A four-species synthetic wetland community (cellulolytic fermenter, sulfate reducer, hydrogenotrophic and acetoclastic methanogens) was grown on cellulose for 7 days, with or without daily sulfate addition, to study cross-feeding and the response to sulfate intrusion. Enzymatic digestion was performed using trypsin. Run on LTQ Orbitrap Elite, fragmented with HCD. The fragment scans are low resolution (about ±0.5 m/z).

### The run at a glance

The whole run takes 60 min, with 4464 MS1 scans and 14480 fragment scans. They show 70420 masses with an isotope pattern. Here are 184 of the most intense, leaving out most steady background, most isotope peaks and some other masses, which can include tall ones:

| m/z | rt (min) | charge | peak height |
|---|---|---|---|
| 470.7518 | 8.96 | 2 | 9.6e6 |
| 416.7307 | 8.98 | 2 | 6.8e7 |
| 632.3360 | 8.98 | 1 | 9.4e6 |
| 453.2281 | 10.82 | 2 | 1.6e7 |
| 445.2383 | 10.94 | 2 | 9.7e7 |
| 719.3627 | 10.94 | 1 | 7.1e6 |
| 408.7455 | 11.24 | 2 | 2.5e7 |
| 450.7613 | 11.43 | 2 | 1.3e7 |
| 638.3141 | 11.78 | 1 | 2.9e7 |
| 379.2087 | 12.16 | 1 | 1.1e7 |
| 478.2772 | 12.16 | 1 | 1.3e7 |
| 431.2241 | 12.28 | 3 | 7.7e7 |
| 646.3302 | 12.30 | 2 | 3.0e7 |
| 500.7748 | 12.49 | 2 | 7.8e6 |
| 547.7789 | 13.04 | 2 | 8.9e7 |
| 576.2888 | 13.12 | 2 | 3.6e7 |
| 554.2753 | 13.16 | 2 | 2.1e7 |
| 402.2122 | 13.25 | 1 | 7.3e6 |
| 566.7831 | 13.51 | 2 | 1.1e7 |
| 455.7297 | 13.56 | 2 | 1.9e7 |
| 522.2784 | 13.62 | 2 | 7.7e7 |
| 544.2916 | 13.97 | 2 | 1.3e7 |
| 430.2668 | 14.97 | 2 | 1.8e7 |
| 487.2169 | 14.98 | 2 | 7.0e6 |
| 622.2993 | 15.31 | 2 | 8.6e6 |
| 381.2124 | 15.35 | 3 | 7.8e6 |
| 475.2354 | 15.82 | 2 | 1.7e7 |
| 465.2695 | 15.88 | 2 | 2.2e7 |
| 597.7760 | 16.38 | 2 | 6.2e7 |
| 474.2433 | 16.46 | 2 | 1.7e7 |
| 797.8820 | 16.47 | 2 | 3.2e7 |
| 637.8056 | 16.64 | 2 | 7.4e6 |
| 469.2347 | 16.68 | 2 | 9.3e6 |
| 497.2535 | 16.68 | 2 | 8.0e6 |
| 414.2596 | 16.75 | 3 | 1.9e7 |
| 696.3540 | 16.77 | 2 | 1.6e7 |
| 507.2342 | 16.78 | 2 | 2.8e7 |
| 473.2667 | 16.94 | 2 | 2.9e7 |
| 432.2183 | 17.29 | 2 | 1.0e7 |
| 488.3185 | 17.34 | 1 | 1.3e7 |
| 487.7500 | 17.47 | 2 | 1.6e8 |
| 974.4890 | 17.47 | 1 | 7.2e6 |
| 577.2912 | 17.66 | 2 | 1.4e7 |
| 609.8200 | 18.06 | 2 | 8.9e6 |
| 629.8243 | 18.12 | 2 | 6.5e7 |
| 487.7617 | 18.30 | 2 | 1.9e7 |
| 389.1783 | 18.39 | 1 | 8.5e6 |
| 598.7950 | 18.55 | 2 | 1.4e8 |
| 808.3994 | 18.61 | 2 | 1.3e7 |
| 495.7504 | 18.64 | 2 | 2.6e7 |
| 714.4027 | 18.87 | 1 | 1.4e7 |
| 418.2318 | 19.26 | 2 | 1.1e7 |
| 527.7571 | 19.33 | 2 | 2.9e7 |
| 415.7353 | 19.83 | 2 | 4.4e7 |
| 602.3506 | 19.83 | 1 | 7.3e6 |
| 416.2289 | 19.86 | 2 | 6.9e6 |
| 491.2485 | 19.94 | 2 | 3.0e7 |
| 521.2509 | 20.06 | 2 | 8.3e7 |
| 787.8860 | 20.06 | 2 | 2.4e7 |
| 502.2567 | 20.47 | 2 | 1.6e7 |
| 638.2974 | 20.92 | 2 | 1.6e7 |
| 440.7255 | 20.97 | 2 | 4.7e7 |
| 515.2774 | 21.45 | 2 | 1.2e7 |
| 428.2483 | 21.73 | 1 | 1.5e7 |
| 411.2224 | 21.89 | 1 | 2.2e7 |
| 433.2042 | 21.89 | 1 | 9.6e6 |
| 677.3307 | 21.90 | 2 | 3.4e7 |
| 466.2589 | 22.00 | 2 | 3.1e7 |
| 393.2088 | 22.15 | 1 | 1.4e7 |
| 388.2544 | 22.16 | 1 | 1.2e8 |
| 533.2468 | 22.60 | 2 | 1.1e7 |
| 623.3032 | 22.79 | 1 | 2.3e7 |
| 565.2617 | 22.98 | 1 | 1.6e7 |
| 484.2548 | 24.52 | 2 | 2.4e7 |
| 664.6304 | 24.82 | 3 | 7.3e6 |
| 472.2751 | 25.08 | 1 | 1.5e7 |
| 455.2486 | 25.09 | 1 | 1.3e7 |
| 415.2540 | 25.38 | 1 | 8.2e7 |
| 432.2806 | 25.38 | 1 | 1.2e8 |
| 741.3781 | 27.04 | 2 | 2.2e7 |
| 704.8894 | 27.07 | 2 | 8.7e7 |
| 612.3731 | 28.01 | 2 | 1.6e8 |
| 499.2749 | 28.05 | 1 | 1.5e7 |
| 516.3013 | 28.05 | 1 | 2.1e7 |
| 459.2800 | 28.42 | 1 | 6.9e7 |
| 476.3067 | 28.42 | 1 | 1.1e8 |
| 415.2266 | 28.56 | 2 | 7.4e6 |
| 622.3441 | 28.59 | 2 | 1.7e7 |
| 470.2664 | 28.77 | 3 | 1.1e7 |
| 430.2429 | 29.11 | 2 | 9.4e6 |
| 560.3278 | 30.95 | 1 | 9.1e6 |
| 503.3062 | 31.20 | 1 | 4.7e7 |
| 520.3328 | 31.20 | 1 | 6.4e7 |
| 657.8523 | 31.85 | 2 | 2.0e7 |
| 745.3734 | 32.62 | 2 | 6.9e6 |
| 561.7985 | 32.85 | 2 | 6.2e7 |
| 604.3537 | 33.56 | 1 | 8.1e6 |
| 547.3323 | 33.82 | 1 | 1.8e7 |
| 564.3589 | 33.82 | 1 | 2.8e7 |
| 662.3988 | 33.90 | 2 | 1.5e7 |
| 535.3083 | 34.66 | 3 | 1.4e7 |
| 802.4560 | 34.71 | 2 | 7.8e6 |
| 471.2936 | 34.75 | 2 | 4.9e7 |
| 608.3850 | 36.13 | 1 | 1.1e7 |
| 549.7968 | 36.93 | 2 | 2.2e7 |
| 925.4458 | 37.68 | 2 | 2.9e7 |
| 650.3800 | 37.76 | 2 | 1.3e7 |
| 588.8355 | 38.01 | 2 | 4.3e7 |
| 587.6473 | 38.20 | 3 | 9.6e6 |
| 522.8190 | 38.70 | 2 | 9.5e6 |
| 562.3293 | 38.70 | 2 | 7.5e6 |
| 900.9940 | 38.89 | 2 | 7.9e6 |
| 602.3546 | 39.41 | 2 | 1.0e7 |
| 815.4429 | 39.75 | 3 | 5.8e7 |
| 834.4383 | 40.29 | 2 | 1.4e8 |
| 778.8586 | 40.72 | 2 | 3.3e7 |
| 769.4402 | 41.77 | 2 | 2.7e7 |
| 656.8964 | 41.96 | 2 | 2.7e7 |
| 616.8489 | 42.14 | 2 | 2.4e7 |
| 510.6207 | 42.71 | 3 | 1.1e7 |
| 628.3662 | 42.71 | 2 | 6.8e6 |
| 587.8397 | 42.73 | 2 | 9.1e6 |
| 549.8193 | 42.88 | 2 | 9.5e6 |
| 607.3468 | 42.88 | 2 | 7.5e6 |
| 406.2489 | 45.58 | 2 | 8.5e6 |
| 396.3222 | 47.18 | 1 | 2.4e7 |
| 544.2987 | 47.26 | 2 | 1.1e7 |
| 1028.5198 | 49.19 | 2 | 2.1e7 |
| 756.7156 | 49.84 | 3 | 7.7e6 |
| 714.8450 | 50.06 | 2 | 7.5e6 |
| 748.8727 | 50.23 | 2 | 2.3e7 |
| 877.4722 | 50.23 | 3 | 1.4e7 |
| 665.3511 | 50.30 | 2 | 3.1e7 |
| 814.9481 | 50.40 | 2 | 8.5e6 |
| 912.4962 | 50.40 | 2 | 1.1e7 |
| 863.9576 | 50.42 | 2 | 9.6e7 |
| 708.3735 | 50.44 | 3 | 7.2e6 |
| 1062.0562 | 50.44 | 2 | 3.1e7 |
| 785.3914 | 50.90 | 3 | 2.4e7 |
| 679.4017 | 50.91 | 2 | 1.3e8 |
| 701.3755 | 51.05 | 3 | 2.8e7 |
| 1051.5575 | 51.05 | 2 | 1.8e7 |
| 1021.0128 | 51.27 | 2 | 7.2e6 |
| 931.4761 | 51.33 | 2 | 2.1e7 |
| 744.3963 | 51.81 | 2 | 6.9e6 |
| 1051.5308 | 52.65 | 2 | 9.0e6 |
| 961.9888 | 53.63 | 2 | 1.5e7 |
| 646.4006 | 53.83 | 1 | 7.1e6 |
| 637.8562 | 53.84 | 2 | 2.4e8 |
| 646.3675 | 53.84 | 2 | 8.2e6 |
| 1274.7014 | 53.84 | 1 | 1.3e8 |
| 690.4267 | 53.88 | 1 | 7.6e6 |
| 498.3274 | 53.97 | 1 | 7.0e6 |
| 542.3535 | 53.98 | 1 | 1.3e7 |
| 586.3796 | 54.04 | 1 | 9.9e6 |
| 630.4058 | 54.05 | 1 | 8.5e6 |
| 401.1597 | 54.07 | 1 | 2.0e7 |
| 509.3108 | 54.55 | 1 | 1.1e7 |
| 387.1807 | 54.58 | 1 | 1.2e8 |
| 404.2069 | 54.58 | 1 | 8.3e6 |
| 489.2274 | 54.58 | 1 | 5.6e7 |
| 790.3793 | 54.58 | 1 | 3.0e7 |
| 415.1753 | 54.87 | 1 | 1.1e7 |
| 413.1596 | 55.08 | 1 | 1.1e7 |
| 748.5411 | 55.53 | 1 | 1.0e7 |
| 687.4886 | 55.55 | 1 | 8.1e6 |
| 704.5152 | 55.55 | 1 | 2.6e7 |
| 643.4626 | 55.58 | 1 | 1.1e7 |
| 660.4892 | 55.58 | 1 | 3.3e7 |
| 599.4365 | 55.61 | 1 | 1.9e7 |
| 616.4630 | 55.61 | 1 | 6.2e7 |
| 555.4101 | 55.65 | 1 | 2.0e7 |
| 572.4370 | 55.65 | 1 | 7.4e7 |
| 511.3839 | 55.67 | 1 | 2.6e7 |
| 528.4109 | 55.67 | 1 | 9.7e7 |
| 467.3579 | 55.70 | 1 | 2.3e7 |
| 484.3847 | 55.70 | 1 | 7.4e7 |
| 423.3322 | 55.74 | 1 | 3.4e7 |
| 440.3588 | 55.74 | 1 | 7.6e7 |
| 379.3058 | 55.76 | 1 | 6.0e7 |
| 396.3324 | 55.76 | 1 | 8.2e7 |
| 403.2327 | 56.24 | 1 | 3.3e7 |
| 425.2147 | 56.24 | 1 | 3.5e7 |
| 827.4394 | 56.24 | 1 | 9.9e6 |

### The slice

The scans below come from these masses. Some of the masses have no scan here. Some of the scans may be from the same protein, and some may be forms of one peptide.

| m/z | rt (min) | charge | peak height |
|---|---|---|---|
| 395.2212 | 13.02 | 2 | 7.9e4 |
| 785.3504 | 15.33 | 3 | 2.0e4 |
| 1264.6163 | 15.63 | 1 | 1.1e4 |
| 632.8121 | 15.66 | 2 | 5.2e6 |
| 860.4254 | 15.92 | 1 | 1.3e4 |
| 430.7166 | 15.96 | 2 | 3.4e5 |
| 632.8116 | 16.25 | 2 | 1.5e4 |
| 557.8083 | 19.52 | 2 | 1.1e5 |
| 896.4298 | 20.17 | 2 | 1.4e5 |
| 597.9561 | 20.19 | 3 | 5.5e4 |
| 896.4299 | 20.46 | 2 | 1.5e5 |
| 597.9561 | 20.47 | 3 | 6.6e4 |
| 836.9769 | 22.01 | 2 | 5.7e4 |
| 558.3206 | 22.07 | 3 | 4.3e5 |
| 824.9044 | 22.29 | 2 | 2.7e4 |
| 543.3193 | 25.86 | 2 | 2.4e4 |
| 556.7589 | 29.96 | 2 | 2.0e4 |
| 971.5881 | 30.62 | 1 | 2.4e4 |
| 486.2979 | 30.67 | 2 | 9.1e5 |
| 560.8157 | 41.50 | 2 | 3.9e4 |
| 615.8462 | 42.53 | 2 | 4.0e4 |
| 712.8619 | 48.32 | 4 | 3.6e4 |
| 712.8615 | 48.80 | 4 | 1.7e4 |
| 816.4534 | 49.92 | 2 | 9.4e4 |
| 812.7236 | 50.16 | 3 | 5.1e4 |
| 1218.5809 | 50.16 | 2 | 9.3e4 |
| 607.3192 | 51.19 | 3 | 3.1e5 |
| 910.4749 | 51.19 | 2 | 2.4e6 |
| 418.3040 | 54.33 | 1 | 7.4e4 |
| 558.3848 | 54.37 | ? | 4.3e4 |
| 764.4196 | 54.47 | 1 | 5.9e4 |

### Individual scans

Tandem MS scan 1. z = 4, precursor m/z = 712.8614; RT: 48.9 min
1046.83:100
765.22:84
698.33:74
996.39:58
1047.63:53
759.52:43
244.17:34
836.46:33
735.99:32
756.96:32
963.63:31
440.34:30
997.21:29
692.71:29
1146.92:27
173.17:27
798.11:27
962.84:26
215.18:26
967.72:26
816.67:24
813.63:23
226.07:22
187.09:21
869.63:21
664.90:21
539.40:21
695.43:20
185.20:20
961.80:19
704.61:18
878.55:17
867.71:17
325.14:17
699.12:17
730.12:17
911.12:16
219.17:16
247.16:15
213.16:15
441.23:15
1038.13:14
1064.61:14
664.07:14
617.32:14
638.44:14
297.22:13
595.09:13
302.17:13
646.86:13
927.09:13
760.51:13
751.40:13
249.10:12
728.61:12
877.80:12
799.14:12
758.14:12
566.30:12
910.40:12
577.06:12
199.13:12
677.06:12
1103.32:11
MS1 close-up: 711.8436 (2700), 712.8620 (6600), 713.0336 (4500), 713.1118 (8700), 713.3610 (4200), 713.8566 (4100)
Annotated peaks:
y5+: 539.40
y6+ +V: 638.44
y7+ +L: 751.40
y13++: 759.52
y14++ +N: 816.67
y16++ +ST: 910.40
y17++ +N: 967.72
y18++ +G: 996.39
y19++ +T: 1046.83
y19+++: 698.33
y20++ +I: 1103.32
y20+++: 735.99
y23+++ +DVS: 836.46
b2+ +EN: 244.17
b23+++: 813.63
b2-H2O+: 226.07
b3-H2O+: 325.14
b15++ or y21+++: 765.22
Best candidate: ENVDVSITGNSTNPTRFQHLVAGTYK
Estimated confidence: almost certain

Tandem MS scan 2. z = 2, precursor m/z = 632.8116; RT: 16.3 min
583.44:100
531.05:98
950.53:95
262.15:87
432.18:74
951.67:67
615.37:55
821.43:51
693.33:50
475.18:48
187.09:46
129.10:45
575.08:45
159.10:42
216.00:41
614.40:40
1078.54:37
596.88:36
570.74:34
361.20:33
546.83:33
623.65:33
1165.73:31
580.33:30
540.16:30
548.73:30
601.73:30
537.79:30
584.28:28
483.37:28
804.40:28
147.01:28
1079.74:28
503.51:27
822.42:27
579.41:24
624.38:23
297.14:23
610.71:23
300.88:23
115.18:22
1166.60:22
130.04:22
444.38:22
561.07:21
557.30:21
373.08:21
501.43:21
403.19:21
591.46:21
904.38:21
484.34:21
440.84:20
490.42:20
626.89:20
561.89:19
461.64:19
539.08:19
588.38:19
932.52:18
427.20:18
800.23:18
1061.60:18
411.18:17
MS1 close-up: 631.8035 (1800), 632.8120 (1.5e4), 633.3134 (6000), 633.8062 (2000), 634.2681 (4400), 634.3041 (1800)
Annotated peaks:
y1+ +K: 147.01
y2+ +D: 262.15
y3+ +V: 361.20
y4+ +A: 432.18
y5+ +F: 579.41
y6+ +N: 693.33
y7+ +Q: 821.43
y7++: 411.18
y8+ +E: 950.53
y9+ +Q: 1078.54
y10+ +S: 1165.73
y10++: 583.44
b2+ +VS: 187.09
b8+: 904.38
y1-H2O+: 129.10
y7-NH3+: 804.40
b3-H2O+: 297.14
b4-NH3+: 427.20
a2+: 159.10
precursor-H2O++: 623.65
y7+ M+1: 822.42
y8+ M+1: 951.67
y10+ M+1: 1166.60
Best candidate: VSQEQNFAVDK
Estimated confidence: almost certain

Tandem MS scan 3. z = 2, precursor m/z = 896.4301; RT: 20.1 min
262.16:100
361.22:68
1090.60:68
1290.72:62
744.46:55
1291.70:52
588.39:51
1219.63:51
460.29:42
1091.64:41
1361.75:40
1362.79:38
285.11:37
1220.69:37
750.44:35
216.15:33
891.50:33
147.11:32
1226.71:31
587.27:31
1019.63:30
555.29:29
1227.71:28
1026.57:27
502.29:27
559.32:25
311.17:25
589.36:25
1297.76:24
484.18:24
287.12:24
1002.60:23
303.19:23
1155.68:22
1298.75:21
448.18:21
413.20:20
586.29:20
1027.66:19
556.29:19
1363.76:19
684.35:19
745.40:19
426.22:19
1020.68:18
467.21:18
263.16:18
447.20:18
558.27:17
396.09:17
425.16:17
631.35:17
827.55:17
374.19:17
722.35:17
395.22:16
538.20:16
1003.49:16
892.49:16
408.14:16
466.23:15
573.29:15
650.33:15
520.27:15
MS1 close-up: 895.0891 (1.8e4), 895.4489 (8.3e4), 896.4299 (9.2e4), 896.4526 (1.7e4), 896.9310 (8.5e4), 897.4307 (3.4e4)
Annotated peaks:
y1+ +K: 147.11
y2+ +D: 262.16
y3+ +V: 361.22
y4+ +V: 460.29
y5+ +Q: 588.39
y7+ +GV: 744.46
y8+ +M(ox): 891.50
y9+ +Q: 1019.63
y10+ +A: 1090.60
y11+ +E: 1219.63
y12+ +A: 1290.72
y13+ +A: 1361.75
b3+ +GAS: 216.15
b4+ +S: 303.19
b6+ +QA: 502.29
b7+ +A: 573.29
b4-H2O+: 285.11
b5-H2O+: 413.20
b6-H2O+: 484.18
b7-H2O+: 555.29
b8-H2O+: 684.35
y5+ M+1: 589.36
y7+ M+1: 745.40
y8+ M+1: 892.49
y9+ M+1: 1020.68
y10+ M+1: 1091.64
y11+ M+1: 1220.69
y12+ M+1: 1291.70
y13+ M+1: 1362.79
Best candidate: GASSQAAEAQM(ox)GVQVVDK
Estimated confidence: almost certain

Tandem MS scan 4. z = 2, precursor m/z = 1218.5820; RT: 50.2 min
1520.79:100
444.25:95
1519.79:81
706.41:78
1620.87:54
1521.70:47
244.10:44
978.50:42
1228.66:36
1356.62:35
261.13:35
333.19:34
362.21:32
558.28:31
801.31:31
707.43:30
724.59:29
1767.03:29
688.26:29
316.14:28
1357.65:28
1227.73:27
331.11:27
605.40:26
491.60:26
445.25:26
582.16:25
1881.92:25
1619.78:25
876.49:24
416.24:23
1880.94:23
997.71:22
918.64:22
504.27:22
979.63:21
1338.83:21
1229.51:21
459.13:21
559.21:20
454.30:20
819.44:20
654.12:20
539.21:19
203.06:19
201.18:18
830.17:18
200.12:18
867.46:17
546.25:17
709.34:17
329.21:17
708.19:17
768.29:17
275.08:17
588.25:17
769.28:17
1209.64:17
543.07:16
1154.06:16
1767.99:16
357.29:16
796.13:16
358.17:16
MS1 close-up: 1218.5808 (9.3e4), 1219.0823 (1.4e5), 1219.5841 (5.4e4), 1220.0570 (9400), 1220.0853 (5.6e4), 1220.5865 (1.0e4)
Annotated peaks:
y2+ +NK: 261.13
y3+ +T: 362.21
y5+ +NE: 605.40
y6+ +T: 706.41
y7+ +I: 819.44
y8+ +G: 876.49
y11+ +SYT: 1227.73
y12+ +E: 1356.62
y13+ +Y: 1519.79
b2+ +LS: 201.18
b3+ +D: 316.14
b4+ +Q: 444.25
y5-NH3+: 588.25
y6-H2O+: 688.26
b5-H2O+: 539.21
a4+: 416.24
b4+ M+1: 445.25
y6+ M+1: 707.43
y12+ M+1: 1357.65
Best candidate: LSDQINFVYESYTGITNETNK
Estimated confidence: almost certain

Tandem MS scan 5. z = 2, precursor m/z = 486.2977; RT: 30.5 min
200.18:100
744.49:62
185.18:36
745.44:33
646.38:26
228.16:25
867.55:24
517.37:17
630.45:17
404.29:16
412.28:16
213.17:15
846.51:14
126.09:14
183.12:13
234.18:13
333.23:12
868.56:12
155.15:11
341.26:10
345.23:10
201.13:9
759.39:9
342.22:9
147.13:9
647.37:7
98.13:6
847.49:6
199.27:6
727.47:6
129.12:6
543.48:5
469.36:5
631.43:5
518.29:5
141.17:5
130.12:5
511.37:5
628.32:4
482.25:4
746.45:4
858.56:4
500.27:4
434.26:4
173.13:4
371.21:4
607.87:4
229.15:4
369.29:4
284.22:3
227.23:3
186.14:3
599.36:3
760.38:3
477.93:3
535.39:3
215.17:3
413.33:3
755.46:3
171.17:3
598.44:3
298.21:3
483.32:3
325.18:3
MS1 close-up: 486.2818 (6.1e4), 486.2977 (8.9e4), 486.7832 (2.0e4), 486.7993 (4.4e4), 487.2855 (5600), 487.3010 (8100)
Annotated peaks:
y1+ +K: 147.13
y2+ +S: 234.18
y3+ +V: 333.23
y4+ +A: 404.29
y5+ +L: 517.37
y6+ +L: 630.45
y7+ +N: 744.49
b2+ +NI: 228.16
b3+ +N: 342.22
y1-H2O+: 129.12
y5-NH3+: 500.27
y7-NH3+: 727.47
b3-NH3+: 325.18
a2+: 200.18
y5+ M+1: 518.29
y6+ M+1: 631.43
y7+ M+1: 745.44
Best candidate: NINLLAVSK
Estimated confidence: almost certain

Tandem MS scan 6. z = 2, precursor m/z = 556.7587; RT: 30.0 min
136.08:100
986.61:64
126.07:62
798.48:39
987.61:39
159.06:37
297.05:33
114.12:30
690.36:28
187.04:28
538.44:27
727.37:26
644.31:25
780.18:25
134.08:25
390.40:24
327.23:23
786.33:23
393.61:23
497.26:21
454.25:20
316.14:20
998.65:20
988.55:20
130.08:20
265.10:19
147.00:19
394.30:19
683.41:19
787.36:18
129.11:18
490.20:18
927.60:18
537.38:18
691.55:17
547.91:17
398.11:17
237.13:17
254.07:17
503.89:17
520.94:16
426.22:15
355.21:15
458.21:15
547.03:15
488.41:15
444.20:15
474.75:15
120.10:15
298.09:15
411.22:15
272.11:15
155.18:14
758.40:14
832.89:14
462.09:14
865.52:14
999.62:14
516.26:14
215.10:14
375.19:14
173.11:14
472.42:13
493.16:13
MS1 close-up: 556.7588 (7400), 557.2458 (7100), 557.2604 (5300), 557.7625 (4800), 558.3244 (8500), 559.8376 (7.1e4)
Annotated peaks: none made
Best candidate: no confident match

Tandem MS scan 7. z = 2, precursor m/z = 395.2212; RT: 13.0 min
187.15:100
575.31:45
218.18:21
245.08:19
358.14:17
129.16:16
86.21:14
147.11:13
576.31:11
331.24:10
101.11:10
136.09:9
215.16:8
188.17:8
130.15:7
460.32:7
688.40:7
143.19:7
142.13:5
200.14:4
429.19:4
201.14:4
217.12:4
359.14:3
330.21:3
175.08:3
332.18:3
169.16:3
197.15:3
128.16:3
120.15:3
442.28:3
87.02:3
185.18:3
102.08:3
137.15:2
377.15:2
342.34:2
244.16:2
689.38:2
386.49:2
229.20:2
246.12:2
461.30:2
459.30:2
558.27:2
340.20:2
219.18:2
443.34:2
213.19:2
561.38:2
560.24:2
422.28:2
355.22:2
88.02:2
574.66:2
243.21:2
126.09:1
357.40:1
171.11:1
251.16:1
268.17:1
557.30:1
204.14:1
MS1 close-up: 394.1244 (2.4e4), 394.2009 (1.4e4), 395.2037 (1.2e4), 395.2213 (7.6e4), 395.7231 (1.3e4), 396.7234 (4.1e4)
Annotated peaks:
y1+ +K: 147.11
y2+ +A: 218.18
y3+ +I: 331.24
y4+ +E: 460.32
y5+ +D: 575.31
y6+ +I: 688.40
b2+ +TI: 215.16
b3+ +D: 330.21
y1-H2O+: 129.16
y2-H2O+: 200.14
y4-H2O+: 442.28
b2-H2O+: 197.15
a2+: 187.15
L/I immonium: 86.21
y4+ M+1: 461.30
y5+ M+1: 576.31
y6+ M+1: 689.38
Best candidate: TIDEIAK
Estimated confidence: highly likely

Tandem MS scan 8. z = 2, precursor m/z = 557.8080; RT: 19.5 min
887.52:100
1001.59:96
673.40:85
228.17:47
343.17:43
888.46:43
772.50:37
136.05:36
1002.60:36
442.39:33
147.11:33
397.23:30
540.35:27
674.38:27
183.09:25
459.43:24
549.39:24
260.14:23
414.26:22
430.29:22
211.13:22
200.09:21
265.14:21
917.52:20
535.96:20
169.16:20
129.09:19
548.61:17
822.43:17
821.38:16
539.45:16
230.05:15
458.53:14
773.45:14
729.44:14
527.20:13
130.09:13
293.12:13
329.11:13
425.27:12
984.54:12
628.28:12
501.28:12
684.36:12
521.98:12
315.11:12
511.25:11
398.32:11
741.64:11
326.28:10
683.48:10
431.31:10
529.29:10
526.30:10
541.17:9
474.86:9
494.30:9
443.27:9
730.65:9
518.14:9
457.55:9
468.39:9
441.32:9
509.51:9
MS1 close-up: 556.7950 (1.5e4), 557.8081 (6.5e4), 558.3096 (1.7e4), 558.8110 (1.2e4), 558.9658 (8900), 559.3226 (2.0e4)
Annotated peaks:
y1+ +K: 147.11
y2+ +I: 260.14
y4+ +AV: 430.29
y6+ +NE: 673.40
y7+ +V: 772.50
y8+ +D: 887.52
y9+ +N: 1001.59
y9++: 501.28
b2+ +IN: 228.17
b3+ +D: 343.17
b4+ +V: 442.39
y1-H2O+: 129.09
y9-NH3+: 984.54
b2-NH3+: 211.13
b4-NH3+: 425.27
a2+: 200.09
a3+: 315.11
a4+: 414.26
b4+ M+1: 443.27
y6+ M+1: 674.38
y7+ M+1: 773.45
y8+ M+1: 888.46
y9+ M+1: 1002.60
Best candidate: INDVNEAVIK
Estimated confidence: almost certain

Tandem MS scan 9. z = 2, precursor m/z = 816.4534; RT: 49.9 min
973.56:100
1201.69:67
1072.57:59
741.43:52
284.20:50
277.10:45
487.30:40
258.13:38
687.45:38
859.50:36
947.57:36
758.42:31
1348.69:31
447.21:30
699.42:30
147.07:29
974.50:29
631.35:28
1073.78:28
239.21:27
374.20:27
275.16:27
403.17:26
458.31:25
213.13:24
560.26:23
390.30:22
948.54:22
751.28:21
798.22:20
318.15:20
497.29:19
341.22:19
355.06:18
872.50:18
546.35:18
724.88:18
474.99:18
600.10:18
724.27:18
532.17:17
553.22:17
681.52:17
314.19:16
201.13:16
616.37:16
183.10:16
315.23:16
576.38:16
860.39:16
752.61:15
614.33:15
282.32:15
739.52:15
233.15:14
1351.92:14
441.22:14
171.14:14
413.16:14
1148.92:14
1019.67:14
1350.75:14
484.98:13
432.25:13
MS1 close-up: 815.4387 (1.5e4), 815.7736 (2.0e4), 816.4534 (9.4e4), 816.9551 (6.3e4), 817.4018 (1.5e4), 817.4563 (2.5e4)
Annotated peaks:
y1+ +K: 147.07
y2+ +Q: 275.16
y3+ +V: 374.20
y4+ +L: 487.30
y5+ +E: 616.37
y6+ +A: 687.45
y7+ +A: 758.42
y8+ +T: 859.50
y9+ +N: 973.56
y10+ +V: 1072.57
y11+ +E: 1201.69
y12+ +F: 1348.69
b2+ +LG: 171.14
b3+ +L: 284.20
b5+ +FE: 560.26
y2-NH3+: 258.13
y7-NH3+: 741.43
b4-H2O+: 413.16
a4+: 403.17
a6+: 631.35
y8+ M+1: 860.39
y9+ M+1: 974.50
Best candidate: LGLFEVNTAAELVQK
Estimated confidence: almost certain

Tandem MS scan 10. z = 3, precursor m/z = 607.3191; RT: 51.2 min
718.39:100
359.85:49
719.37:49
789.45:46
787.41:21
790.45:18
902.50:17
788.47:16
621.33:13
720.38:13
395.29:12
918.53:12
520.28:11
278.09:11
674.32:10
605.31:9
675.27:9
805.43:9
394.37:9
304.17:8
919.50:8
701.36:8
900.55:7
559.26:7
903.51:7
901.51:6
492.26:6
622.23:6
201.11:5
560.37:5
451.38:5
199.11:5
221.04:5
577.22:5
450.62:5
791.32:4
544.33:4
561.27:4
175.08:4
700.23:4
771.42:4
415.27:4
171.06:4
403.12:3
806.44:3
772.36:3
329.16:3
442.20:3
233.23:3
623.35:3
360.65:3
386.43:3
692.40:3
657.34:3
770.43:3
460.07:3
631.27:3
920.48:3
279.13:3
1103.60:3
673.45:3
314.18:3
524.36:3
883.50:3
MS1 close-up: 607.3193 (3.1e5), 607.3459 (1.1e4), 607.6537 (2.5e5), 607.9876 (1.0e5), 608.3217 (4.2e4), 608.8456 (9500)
Annotated peaks:
y1+ +R: 175.08
y2+ +E: 304.17
y4+ +SE: 520.28
y5+ +T: 621.33
y7+ +AP: 789.45
y7++: 395.29
y8+ +I: 902.50
b2+ +YN: 278.09
b4+ +VD: 492.26
b5+ +I: 605.31
b7+ +IS: 805.43
b8+ +L: 918.53
y3-H2O+: 415.27
y7-H2O+: 771.42
b7-H2O+: 787.41
b8-H2O+: 900.55
y6++ or b6++: 359.85
y6+ or b6+: 718.39
y5+ M+1: 622.23
y7+ M+1: 790.45
b7+ M+1: 806.44
y8+ M+1: 903.51
b8+ M+1: 919.50
Best candidate: YNVDIISLIAPTSEER
Estimated confidence: almost certain

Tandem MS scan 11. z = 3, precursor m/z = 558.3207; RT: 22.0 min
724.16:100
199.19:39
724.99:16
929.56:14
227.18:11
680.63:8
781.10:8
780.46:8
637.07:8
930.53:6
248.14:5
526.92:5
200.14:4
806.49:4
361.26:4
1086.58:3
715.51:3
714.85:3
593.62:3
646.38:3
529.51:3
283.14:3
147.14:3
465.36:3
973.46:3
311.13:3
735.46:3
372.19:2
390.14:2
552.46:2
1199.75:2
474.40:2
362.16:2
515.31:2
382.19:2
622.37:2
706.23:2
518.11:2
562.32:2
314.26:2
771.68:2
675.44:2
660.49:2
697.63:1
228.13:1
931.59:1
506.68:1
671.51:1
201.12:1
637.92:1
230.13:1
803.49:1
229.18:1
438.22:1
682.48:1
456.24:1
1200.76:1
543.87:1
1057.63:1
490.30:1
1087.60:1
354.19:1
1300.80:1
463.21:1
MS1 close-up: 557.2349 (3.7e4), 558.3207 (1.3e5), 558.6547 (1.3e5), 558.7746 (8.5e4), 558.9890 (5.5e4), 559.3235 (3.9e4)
Annotated peaks:
y1+ +K: 147.14
y2+ +T: 248.14
y3+ +L: 361.26
y4+ +I: 474.40
y9+: 929.56
y9++: 465.36
y10+ +K: 1057.63
y10++: 529.51
y12++ +GA: 593.62
y13++ +S: 637.07
y14++ +S: 680.63
y15++ +S: 724.16
y16++ +I: 780.46
b2+ +II: 227.18
b13+: 1199.75
y15-H2O++: 714.85
a2+: 199.19
precursor-H2O+++: 552.46
y9+ M+1: 930.53
b13+ M+1: 1200.76
Best candidate: IISSSGAKPGDSVILTK
Estimated confidence: almost certain

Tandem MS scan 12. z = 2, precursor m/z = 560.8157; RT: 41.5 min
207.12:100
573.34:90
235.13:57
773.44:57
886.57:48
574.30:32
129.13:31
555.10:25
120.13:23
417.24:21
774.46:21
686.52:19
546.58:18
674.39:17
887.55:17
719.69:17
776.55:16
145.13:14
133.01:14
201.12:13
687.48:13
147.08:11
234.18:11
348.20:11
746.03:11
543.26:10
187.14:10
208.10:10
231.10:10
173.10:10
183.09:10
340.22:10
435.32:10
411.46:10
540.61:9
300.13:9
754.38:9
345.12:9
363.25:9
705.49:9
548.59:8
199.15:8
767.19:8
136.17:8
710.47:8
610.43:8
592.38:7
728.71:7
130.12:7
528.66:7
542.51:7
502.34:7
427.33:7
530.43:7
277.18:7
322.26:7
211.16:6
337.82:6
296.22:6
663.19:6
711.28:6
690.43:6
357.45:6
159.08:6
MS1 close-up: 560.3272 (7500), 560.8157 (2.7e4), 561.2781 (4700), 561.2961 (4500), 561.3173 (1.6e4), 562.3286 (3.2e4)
Annotated peaks:
y1+ +K: 147.08
y2+ +S: 234.18
y3+ +E: 363.25
y5+ +PI: 573.34
y6+ +I: 686.52
y7+ +S: 773.44
y8+ +L: 886.57
b2+ +SF: 235.13
b3+ +L: 348.20
b4+ +S: 435.32
y1-H2O+: 129.13
b4-H2O+: 417.24
b5-H2O+: 530.43
a2+: 207.12
F immonium: 120.13
y5+ M+1: 574.30
y7+ M+1: 774.46
Best candidate: SFLSIPIESK
Estimated confidence: almost certain

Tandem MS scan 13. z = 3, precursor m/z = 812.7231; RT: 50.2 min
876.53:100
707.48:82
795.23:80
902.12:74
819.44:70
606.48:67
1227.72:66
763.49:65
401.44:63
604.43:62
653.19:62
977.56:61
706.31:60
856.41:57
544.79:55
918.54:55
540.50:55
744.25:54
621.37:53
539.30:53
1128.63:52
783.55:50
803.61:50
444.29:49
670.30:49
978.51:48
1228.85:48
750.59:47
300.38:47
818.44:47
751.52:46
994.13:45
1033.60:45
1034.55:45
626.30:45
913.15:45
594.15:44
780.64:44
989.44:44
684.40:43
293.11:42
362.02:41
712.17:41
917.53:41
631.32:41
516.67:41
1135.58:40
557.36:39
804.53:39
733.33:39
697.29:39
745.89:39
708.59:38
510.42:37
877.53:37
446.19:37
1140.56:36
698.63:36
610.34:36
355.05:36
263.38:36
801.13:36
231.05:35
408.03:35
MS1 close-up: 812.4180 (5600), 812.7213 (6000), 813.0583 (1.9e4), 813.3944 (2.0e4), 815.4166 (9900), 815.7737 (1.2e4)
The same neutral mass as scan 4, at another charge and at about the same time. The peaks in common include that scan's b4+, y6+, y7+, y8+ and y11+.
Annotated peaks:
y6+: 706.31
y7+ +I: 819.44
y8+ +G: 876.53
y9+ +T: 977.56
y10+ +Y: 1140.56
y11+ +S: 1227.72
b4+: 444.29
b5+ +I: 557.36
b7+ +NF: 818.44
b8+ +V: 917.53
y8+ M+1: 877.53
y9+ M+1: 978.51
y11+ M+1: 1228.85
Best candidate: LSDQINFVYESYTGITNETNK
Estimated confidence: almost certain

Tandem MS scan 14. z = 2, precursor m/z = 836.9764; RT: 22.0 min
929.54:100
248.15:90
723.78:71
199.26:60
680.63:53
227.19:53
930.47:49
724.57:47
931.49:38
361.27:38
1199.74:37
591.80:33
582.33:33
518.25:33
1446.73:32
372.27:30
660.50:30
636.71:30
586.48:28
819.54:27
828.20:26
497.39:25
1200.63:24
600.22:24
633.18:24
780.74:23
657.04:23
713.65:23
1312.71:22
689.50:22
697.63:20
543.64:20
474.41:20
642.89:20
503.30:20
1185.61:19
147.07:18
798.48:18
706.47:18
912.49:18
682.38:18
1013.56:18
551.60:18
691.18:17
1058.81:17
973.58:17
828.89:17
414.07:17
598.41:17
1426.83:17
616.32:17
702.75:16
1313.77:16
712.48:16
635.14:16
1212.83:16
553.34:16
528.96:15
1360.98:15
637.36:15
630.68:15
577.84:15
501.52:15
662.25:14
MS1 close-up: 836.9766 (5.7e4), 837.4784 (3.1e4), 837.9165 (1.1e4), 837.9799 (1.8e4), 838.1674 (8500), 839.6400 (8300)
The same neutral mass as scan 11, at another charge and at about the same time. The peaks in common include that scan's y1+, y2+, y3+, y4+, y9+, y14++, y15++ and y16++.
Annotated peaks:
y1+ +K: 147.07
y2+ +T: 248.15
y3+ +L: 361.27
y4+ +I: 474.41
y6+ +SV: 660.50
y9+ +PGD: 929.54
y12+ +GAK: 1185.61
y14++ +SS: 680.63
y15+ +S: 1446.73
y15++: 723.78
y16++ +I: 780.74
b2+ +II: 227.19
b7+: 616.32
b11+: 1013.56
b13+ +SV: 1199.74
b14+ +I: 1312.71
b14++: 657.04
b15++ +L: 713.65
y9-NH3+: 912.49
b7-H2O+: 598.41
a2+: 199.26
precursor-H2O++: 828.20
y9+ M+1: 930.47
b13+ M+1: 1200.63
b14+ M+1: 1313.77
Best candidate: IISSSGAKPGDSVILTK
Estimated confidence: almost certain

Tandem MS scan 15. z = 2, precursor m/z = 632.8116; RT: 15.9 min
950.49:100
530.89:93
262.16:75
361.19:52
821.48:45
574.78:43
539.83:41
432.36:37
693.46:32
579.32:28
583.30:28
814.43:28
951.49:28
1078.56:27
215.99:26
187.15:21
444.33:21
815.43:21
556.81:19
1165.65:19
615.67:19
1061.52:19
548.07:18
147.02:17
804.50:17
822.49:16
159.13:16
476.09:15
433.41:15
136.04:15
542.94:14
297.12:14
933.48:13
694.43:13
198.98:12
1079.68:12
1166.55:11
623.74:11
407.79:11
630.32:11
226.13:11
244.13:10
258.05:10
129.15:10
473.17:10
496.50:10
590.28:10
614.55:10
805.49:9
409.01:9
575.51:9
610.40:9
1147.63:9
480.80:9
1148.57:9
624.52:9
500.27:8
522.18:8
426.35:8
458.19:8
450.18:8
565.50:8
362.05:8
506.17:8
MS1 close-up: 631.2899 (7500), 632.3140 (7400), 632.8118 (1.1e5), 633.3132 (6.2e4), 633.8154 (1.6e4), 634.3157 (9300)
Same precursor as scan 2 and at about the same time. The peaks in common include scan 2's y4+, y5+, y6+, y7+, y8+, y9+, y10+ and y10++.
Annotated peaks:
y1+ +K: 147.02
y2+ +D: 262.16
y3+ +V: 361.19
y4+ +A: 432.36
y5+ +F: 579.32
y6+ +N: 693.46
y7+ +Q: 821.48
y8+ +E: 950.49
y9+ +Q: 1078.56
y9++: 539.83
y10+ +S: 1165.65
y10++: 583.30
b2+ +VS: 187.15
b4+ +QE: 444.33
y1-H2O+: 129.15
y2-H2O+: 244.13
y8-NH3+: 933.48
y9-NH3+: 1061.52
y9-H2O++: 530.89
b3-H2O+: 297.12
a2+: 159.13
precursor-H2O++: 623.74
y3+ M+1: 362.05
y4+ M+1: 433.41
y6+ M+1: 694.43
y7+ M+1: 822.49
y8+ M+1: 951.49
y9+ M+1: 1079.68
y10+ M+1: 1166.55
Best candidate: VSQEQNFAVDK
Estimated confidence: almost certain

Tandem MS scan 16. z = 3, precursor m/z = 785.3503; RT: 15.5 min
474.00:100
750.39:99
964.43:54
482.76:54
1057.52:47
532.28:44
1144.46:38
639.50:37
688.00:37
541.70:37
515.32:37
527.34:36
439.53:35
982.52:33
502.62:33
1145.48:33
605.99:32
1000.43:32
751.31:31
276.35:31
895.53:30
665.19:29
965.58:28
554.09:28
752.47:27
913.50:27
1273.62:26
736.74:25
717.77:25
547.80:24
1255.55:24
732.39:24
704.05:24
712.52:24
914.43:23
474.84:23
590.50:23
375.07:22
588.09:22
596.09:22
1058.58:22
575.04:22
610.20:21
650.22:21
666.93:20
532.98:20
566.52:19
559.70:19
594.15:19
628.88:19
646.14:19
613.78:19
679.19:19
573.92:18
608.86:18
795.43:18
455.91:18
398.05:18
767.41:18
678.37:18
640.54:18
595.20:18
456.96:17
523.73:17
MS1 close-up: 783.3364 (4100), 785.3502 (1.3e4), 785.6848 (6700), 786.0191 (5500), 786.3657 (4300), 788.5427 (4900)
Annotated peaks:
y2+ +EK: 276.35
y7+: 750.39
y8+ +Y: 913.50
y9+ +S: 1000.43
y10+ +G: 1057.52
y11+ +S: 1144.46
y12+ +E: 1273.62
b9+: 895.53
b10+ +S: 982.52
b11++ +V: 541.70
b12++ +E: 605.99
y7-H2O+: 732.39
y12-H2O+: 1255.55
b11-H2O++: 532.28
b15-H2O++: 712.52
y7+ M+1: 751.31
y10+ M+1: 1058.58
y11+ M+1: 1145.48
Best candidate: HPVSANTSTSVESGSYGSDSQEK
Estimated confidence: almost certain

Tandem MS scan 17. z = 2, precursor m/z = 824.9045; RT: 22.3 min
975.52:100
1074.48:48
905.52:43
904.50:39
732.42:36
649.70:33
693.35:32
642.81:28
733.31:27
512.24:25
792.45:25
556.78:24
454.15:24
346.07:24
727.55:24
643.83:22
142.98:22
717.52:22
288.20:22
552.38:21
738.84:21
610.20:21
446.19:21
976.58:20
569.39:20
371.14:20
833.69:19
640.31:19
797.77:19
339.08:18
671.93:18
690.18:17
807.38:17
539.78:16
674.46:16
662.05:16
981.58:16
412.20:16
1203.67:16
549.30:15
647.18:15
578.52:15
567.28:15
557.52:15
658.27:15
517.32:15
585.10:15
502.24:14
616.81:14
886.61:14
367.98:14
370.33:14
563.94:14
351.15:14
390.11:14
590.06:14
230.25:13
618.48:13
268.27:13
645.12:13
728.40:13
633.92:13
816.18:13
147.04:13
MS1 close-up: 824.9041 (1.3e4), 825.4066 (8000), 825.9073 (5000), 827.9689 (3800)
Annotated peaks:
y1+ +K: 147.04
y4+ +NQL: 502.24
y6+ +TE: 732.42
y8+ +AT: 904.50
y9+ +A: 975.52
y10+ +V: 1074.48
y11+ +E: 1203.67
b2+ +AA: 142.98
b3+ +S: 230.25
b5+ +SE: 446.19
y3-H2O+: 370.33
precursor-H2O++: 816.18
y9+ M+1: 976.58
Best candidate: AASSEEVAATTENQLK
Estimated confidence: almost certain

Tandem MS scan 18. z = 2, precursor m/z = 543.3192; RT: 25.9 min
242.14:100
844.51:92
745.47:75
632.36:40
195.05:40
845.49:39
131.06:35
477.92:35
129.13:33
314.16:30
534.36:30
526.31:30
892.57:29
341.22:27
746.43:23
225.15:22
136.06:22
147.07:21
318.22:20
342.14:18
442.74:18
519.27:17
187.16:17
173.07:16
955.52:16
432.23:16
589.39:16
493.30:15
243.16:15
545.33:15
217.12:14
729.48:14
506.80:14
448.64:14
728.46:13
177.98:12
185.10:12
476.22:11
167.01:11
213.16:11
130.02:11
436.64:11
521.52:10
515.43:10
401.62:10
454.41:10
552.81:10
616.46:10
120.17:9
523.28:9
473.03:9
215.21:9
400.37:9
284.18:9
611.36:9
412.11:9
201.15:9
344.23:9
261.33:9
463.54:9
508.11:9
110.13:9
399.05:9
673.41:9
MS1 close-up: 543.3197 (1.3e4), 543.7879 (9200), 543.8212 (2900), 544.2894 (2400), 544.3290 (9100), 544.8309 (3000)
Annotated peaks:
y1+ +K: 147.07
y3+ +GN: 318.22
y4+ +N: 432.23
y5+ +I: 545.33
y6+ +S: 632.36
y7+ +L: 745.47
y8+ +V: 844.51
b2+ +LQ: 242.14
b3+ +V: 341.22
b4+ +L: 454.41
y1-H2O+: 129.13
y9-NH3+: 955.52
y9-H2O++: 477.92
b2-NH3+: 225.15
b5-H2O+: 523.28
precursor-H2O++: 534.36
y7+ M+1: 746.43
y8+ M+1: 845.49
Best candidate: LQVLSINGNK
Estimated confidence: almost certain

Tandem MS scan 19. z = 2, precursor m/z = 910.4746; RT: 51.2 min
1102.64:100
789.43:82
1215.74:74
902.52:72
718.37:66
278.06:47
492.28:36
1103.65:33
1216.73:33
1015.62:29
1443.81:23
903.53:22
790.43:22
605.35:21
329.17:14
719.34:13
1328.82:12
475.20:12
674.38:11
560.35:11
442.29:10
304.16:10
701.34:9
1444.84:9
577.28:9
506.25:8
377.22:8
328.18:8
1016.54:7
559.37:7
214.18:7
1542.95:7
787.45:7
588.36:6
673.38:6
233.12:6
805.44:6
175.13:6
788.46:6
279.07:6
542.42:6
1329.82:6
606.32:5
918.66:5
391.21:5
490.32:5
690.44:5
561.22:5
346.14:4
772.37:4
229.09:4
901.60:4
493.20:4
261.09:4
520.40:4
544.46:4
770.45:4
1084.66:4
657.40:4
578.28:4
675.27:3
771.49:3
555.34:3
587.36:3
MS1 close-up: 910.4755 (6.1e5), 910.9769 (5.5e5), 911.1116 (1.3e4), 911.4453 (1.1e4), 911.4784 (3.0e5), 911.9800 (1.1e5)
The same neutral mass as scan 10, in a different charge state and at about the same time. Recurring here: that scan's b5+, b7+, b8+, y1+, y2+, y4+, y7+ and y8+.
Annotated peaks:
y1+ +R: 175.13
y2+ +E: 304.16
y4+ +SE: 520.40
y6+ +PT: 718.37
y7+ +A: 789.43
y8+ +I: 902.52
y9+ +L: 1015.62
y10+ +S: 1102.64
y11+ +I: 1215.74
y12+ +I: 1328.82
y13+ +D: 1443.81
y14+ +V: 1542.95
b2+ +YN: 278.06
b3+ +V: 377.22
b4+ +D: 492.28
b5+ +I: 605.35
b7+ +IS: 805.44
b8+ +L: 918.66
y7-NH3+: 772.37
b2-NH3+: 261.09
b4-NH3+: 475.20
b5-H2O+: 587.36
b5-NH3+: 588.36
b7-H2O+: 787.45
a5+: 577.28
a6+: 690.44
y6-NH3+ or b6-NH3+: 701.34
b4+ M+1: 493.20
b5+ M+1: 606.32
y6+ M+1: 719.34
y7+ M+1: 790.43
y8+ M+1: 903.53
y9+ M+1: 1016.54
y10+ M+1: 1103.65
y11+ M+1: 1216.73
y12+ M+1: 1329.82
y13+ M+1: 1444.84
Best candidate: YNVDIISLIAPTSEER
Estimated confidence: almost certain

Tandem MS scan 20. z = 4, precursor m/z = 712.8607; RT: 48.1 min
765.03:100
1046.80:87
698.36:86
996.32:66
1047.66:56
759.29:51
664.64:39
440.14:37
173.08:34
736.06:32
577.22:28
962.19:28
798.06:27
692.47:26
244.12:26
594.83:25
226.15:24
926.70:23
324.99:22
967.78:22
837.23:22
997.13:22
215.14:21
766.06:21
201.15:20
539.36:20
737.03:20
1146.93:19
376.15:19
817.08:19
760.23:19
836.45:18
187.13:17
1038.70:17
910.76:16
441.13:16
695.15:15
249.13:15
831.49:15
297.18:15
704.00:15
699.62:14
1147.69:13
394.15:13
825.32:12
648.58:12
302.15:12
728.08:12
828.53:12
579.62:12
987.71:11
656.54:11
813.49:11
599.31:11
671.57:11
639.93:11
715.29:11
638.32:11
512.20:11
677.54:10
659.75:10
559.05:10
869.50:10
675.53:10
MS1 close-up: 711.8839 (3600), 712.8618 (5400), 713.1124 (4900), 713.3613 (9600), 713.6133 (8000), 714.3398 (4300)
Same precursor as scan 1. The peaks in common include that scan's y6+, y13++, y16++, y17++, y18++, y19++, y19+++ and y20+++.
Annotated peaks:
y5+: 539.36
y6+ +V: 638.32
y13++: 759.29
y16++ +STN: 910.76
y17++ +N: 967.78
y18++ +G: 996.32
y18+++: 664.64
y19++ +T: 1046.80
y19+++: 698.36
y20+++ +I: 736.06
y22+++ +VS: 798.06
b2+ +EN: 244.12
y3-NH3+: 394.15
b2-H2O+: 226.15
b4-H2O+: 440.14
Best candidate: ENVDVSITGNSTNPTRFQHLVAGTYK
Estimated confidence: almost certain

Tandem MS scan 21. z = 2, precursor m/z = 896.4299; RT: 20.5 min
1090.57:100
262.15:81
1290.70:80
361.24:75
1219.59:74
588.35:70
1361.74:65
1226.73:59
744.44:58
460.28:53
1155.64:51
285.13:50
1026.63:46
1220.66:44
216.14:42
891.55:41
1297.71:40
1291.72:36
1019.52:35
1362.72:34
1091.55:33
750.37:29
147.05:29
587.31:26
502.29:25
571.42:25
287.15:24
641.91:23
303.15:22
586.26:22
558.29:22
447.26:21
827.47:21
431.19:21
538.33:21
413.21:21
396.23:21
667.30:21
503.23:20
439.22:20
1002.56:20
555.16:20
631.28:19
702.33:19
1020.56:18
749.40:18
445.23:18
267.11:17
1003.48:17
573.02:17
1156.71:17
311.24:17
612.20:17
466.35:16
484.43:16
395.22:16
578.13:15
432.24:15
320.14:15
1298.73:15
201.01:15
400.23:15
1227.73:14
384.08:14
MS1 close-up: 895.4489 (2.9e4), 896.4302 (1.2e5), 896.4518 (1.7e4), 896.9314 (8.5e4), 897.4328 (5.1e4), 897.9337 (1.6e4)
Same precursor as scan 3 and at about the same time. Shared peaks include scan 3's y5+, y7+, y8+, y9+, y10+, y11+, y12+ and y13+.
Annotated peaks:
y1+ +K: 147.05
y2+ +D: 262.15
y3+ +V: 361.24
y4+ +V: 460.28
y5+ +Q: 588.35
y7+ +GV: 744.44
y8+ +M(ox): 891.55
y9+ +Q: 1019.52
y10+ +A: 1090.57
y11+ +E: 1219.59
y12+ +A: 1290.70
y13+ +A: 1361.74
b3+ +GAS: 216.14
b4+ +S: 303.15
b5+ +Q: 431.19
b6+ +A: 502.29
b8+ +AE: 702.33
b4-H2O+: 285.13
b5-H2O+: 413.21
y9+ M+1: 1020.56
y10+ M+1: 1091.55
y11+ M+1: 1220.66
y12+ M+1: 1291.72
y13+ M+1: 1362.72
Best candidate: GASSQAAEAQM(ox)GVQVVDK
Estimated confidence: almost certain

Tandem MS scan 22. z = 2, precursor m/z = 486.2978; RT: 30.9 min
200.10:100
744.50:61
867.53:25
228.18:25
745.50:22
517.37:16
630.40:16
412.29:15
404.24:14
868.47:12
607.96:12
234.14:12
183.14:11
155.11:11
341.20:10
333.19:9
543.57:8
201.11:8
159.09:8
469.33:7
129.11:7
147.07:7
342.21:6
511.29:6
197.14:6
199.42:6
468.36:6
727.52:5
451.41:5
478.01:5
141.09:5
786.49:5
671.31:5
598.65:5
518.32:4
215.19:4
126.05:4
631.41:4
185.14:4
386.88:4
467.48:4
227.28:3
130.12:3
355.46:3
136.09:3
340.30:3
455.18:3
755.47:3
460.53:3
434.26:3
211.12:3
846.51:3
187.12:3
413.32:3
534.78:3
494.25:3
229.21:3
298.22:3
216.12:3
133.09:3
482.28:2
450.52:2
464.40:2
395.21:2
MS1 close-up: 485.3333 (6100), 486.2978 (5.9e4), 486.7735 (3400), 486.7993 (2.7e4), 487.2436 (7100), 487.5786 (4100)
The same precursor as scan 5 and at about the same time. Recurring here: that scan's b3+, y1+, y2+, y3+, y4+, y5+, y6+ and y7+.
Annotated peaks:
y1+ +K: 147.07
y2+ +S: 234.14
y3+ +V: 333.19
y4+ +A: 404.24
y5+ +L: 517.37
y6+ +L: 630.40
y7+ +N: 744.50
b2+ +NI: 228.18
b3+ +N: 342.21
b4+ +L: 455.18
y1-H2O+: 129.11
y7-NH3+: 727.52
b2-NH3+: 211.12
a2+: 200.10
y5+ M+1: 518.32
y6+ M+1: 631.41
y7+ M+1: 745.50
Best candidate: NINLLAVSK
Estimated confidence: almost certain

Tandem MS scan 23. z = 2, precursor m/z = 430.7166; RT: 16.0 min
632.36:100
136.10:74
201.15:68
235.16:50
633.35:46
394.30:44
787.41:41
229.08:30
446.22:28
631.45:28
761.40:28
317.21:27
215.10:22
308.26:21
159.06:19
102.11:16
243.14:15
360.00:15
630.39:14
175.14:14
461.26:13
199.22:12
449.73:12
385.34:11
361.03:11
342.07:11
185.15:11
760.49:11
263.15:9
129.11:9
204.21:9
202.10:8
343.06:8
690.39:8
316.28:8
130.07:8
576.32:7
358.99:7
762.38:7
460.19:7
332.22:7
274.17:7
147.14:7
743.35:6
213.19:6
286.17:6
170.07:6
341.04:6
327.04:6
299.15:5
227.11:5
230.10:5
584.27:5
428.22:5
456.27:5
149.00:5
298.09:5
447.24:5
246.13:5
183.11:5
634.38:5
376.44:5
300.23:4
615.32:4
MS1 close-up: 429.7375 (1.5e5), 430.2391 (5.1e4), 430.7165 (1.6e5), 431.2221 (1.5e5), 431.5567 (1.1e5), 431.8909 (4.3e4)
Annotated peaks:
y1+ +R: 175.14
y2+ +A: 246.13
y3+ +A: 317.21
y4+ +E: 446.22
y5+ +W: 632.36
y6+ +E: 761.40
b2+ +VE: 229.08
y3-H2O+: 299.15
y4-H2O+: 428.22
y6-H2O+: 743.35
a2+: 201.15
W immonium: 159.06
y4+ M+1: 447.24
y5+ M+1: 633.35
y6+ M+1: 762.38
Best candidate: VEWEAAR
Estimated confidence: almost certain

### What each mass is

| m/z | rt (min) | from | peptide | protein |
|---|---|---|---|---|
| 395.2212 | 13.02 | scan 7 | TIDEIAK | Methyl-accepting chemotaxis sensory transducer (B8I488) |
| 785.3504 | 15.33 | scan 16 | HPVSANTSTSVESGSYGSDSQEK | ftsZ |
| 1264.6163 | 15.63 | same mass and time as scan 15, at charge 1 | VSQEQNFAVDK | Methyl-accepting chemotaxis sensory transducer (B8I488) |
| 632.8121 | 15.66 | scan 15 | VSQEQNFAVDK | Methyl-accepting chemotaxis sensory transducer (B8I488) |
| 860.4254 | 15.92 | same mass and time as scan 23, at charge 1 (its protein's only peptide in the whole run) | VEWEAAR | Thioesterase superfamily protein (B8I375) (rests on one peptide) |
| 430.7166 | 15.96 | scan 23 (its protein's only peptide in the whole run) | VEWEAAR | Thioesterase superfamily protein (B8I375) (rests on one peptide) |
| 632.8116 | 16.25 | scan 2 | VSQEQNFAVDK | Methyl-accepting chemotaxis sensory transducer (B8I488) |
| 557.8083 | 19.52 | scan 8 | INDVNEAVIK | Methyl-accepting chemotaxis sensory transducer (B8I488) |
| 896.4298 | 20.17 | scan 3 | GASSQAAEAQM(ox)GVQVVDK | Methyl-accepting chemotaxis sensory transducer (B8I488) |
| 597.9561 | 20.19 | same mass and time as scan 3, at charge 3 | GASSQAAEAQM(ox)GVQVVDK | Methyl-accepting chemotaxis sensory transducer (B8I488) |
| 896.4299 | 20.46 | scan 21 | GASSQAAEAQM(ox)GVQVVDK | Methyl-accepting chemotaxis sensory transducer (B8I488) |
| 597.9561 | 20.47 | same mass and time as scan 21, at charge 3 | GASSQAAEAQM(ox)GVQVVDK | Methyl-accepting chemotaxis sensory transducer (B8I488) |
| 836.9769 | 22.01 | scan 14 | IISSSGAKPGDSVILTK | AIR synthase related protein domain protein (B8I2N9) |
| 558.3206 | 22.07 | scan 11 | IISSSGAKPGDSVILTK | AIR synthase related protein domain protein (B8I2N9) |
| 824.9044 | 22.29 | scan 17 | AASSEEVAATTENQLK | Methyl-accepting chemotaxis sensory transducer (B8I488) |
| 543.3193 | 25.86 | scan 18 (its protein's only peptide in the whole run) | LQVLSINGNK | Chitinase II (B8I887) (rests on one peptide) |
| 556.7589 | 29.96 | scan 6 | no label | - |
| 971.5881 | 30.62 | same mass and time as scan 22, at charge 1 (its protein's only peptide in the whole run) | NINLLAVSK | Pyridoxal phosphate homeostasis protein (B8I5Y2) (rests on one peptide) |
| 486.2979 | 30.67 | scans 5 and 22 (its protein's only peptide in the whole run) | NINLLAVSK | Pyridoxal phosphate homeostasis protein (B8I5Y2) (rests on one peptide) |
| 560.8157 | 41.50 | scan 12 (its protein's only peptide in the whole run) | SFLSIPIESK | Uncharacterized protein (B8I1X4) (rests on one peptide) |
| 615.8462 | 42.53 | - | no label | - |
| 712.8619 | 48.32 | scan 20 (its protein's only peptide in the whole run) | ENVDVSITGNSTNPTRFQHLVAGTYK | GGGtGRT protein (B8I5P3) (rests on one peptide) |
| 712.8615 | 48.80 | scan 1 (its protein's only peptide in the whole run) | ENVDVSITGNSTNPTRFQHLVAGTYK | GGGtGRT protein (B8I5P3) (rests on one peptide) |
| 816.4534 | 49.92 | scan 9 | LGLFEVNTAAELVQK | ftsZ |
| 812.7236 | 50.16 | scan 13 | LSDQINFVYESYTGITNETNK | Methyl-accepting chemotaxis sensory transducer (B8I488) |
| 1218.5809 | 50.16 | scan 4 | LSDQINFVYESYTGITNETNK | Methyl-accepting chemotaxis sensory transducer (B8I488) |
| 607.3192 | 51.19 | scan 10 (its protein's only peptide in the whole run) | YNVDIISLIAPTSEER | trpA (rests on one peptide) |
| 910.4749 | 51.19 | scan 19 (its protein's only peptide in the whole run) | YNVDIISLIAPTSEER | trpA (rests on one peptide) |
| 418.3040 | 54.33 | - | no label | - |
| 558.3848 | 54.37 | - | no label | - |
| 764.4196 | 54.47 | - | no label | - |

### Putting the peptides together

- Scans 2, 3, 4, 7, 8, 13, 15, 17 and 21: 6 peptides of Methyl-accepting chemotaxis sensory transducer (Ccel_2179, B8I488). These scans cover residues 142-187, 310-320, 339-348 and 371-386 of its 415 residues.
- Scans 9 and 16: 2 peptides of Cell division protein FtsZ (ftsZ, B8I3X7). These scans cover residues 270-284 and 334-356 of its 380 residues.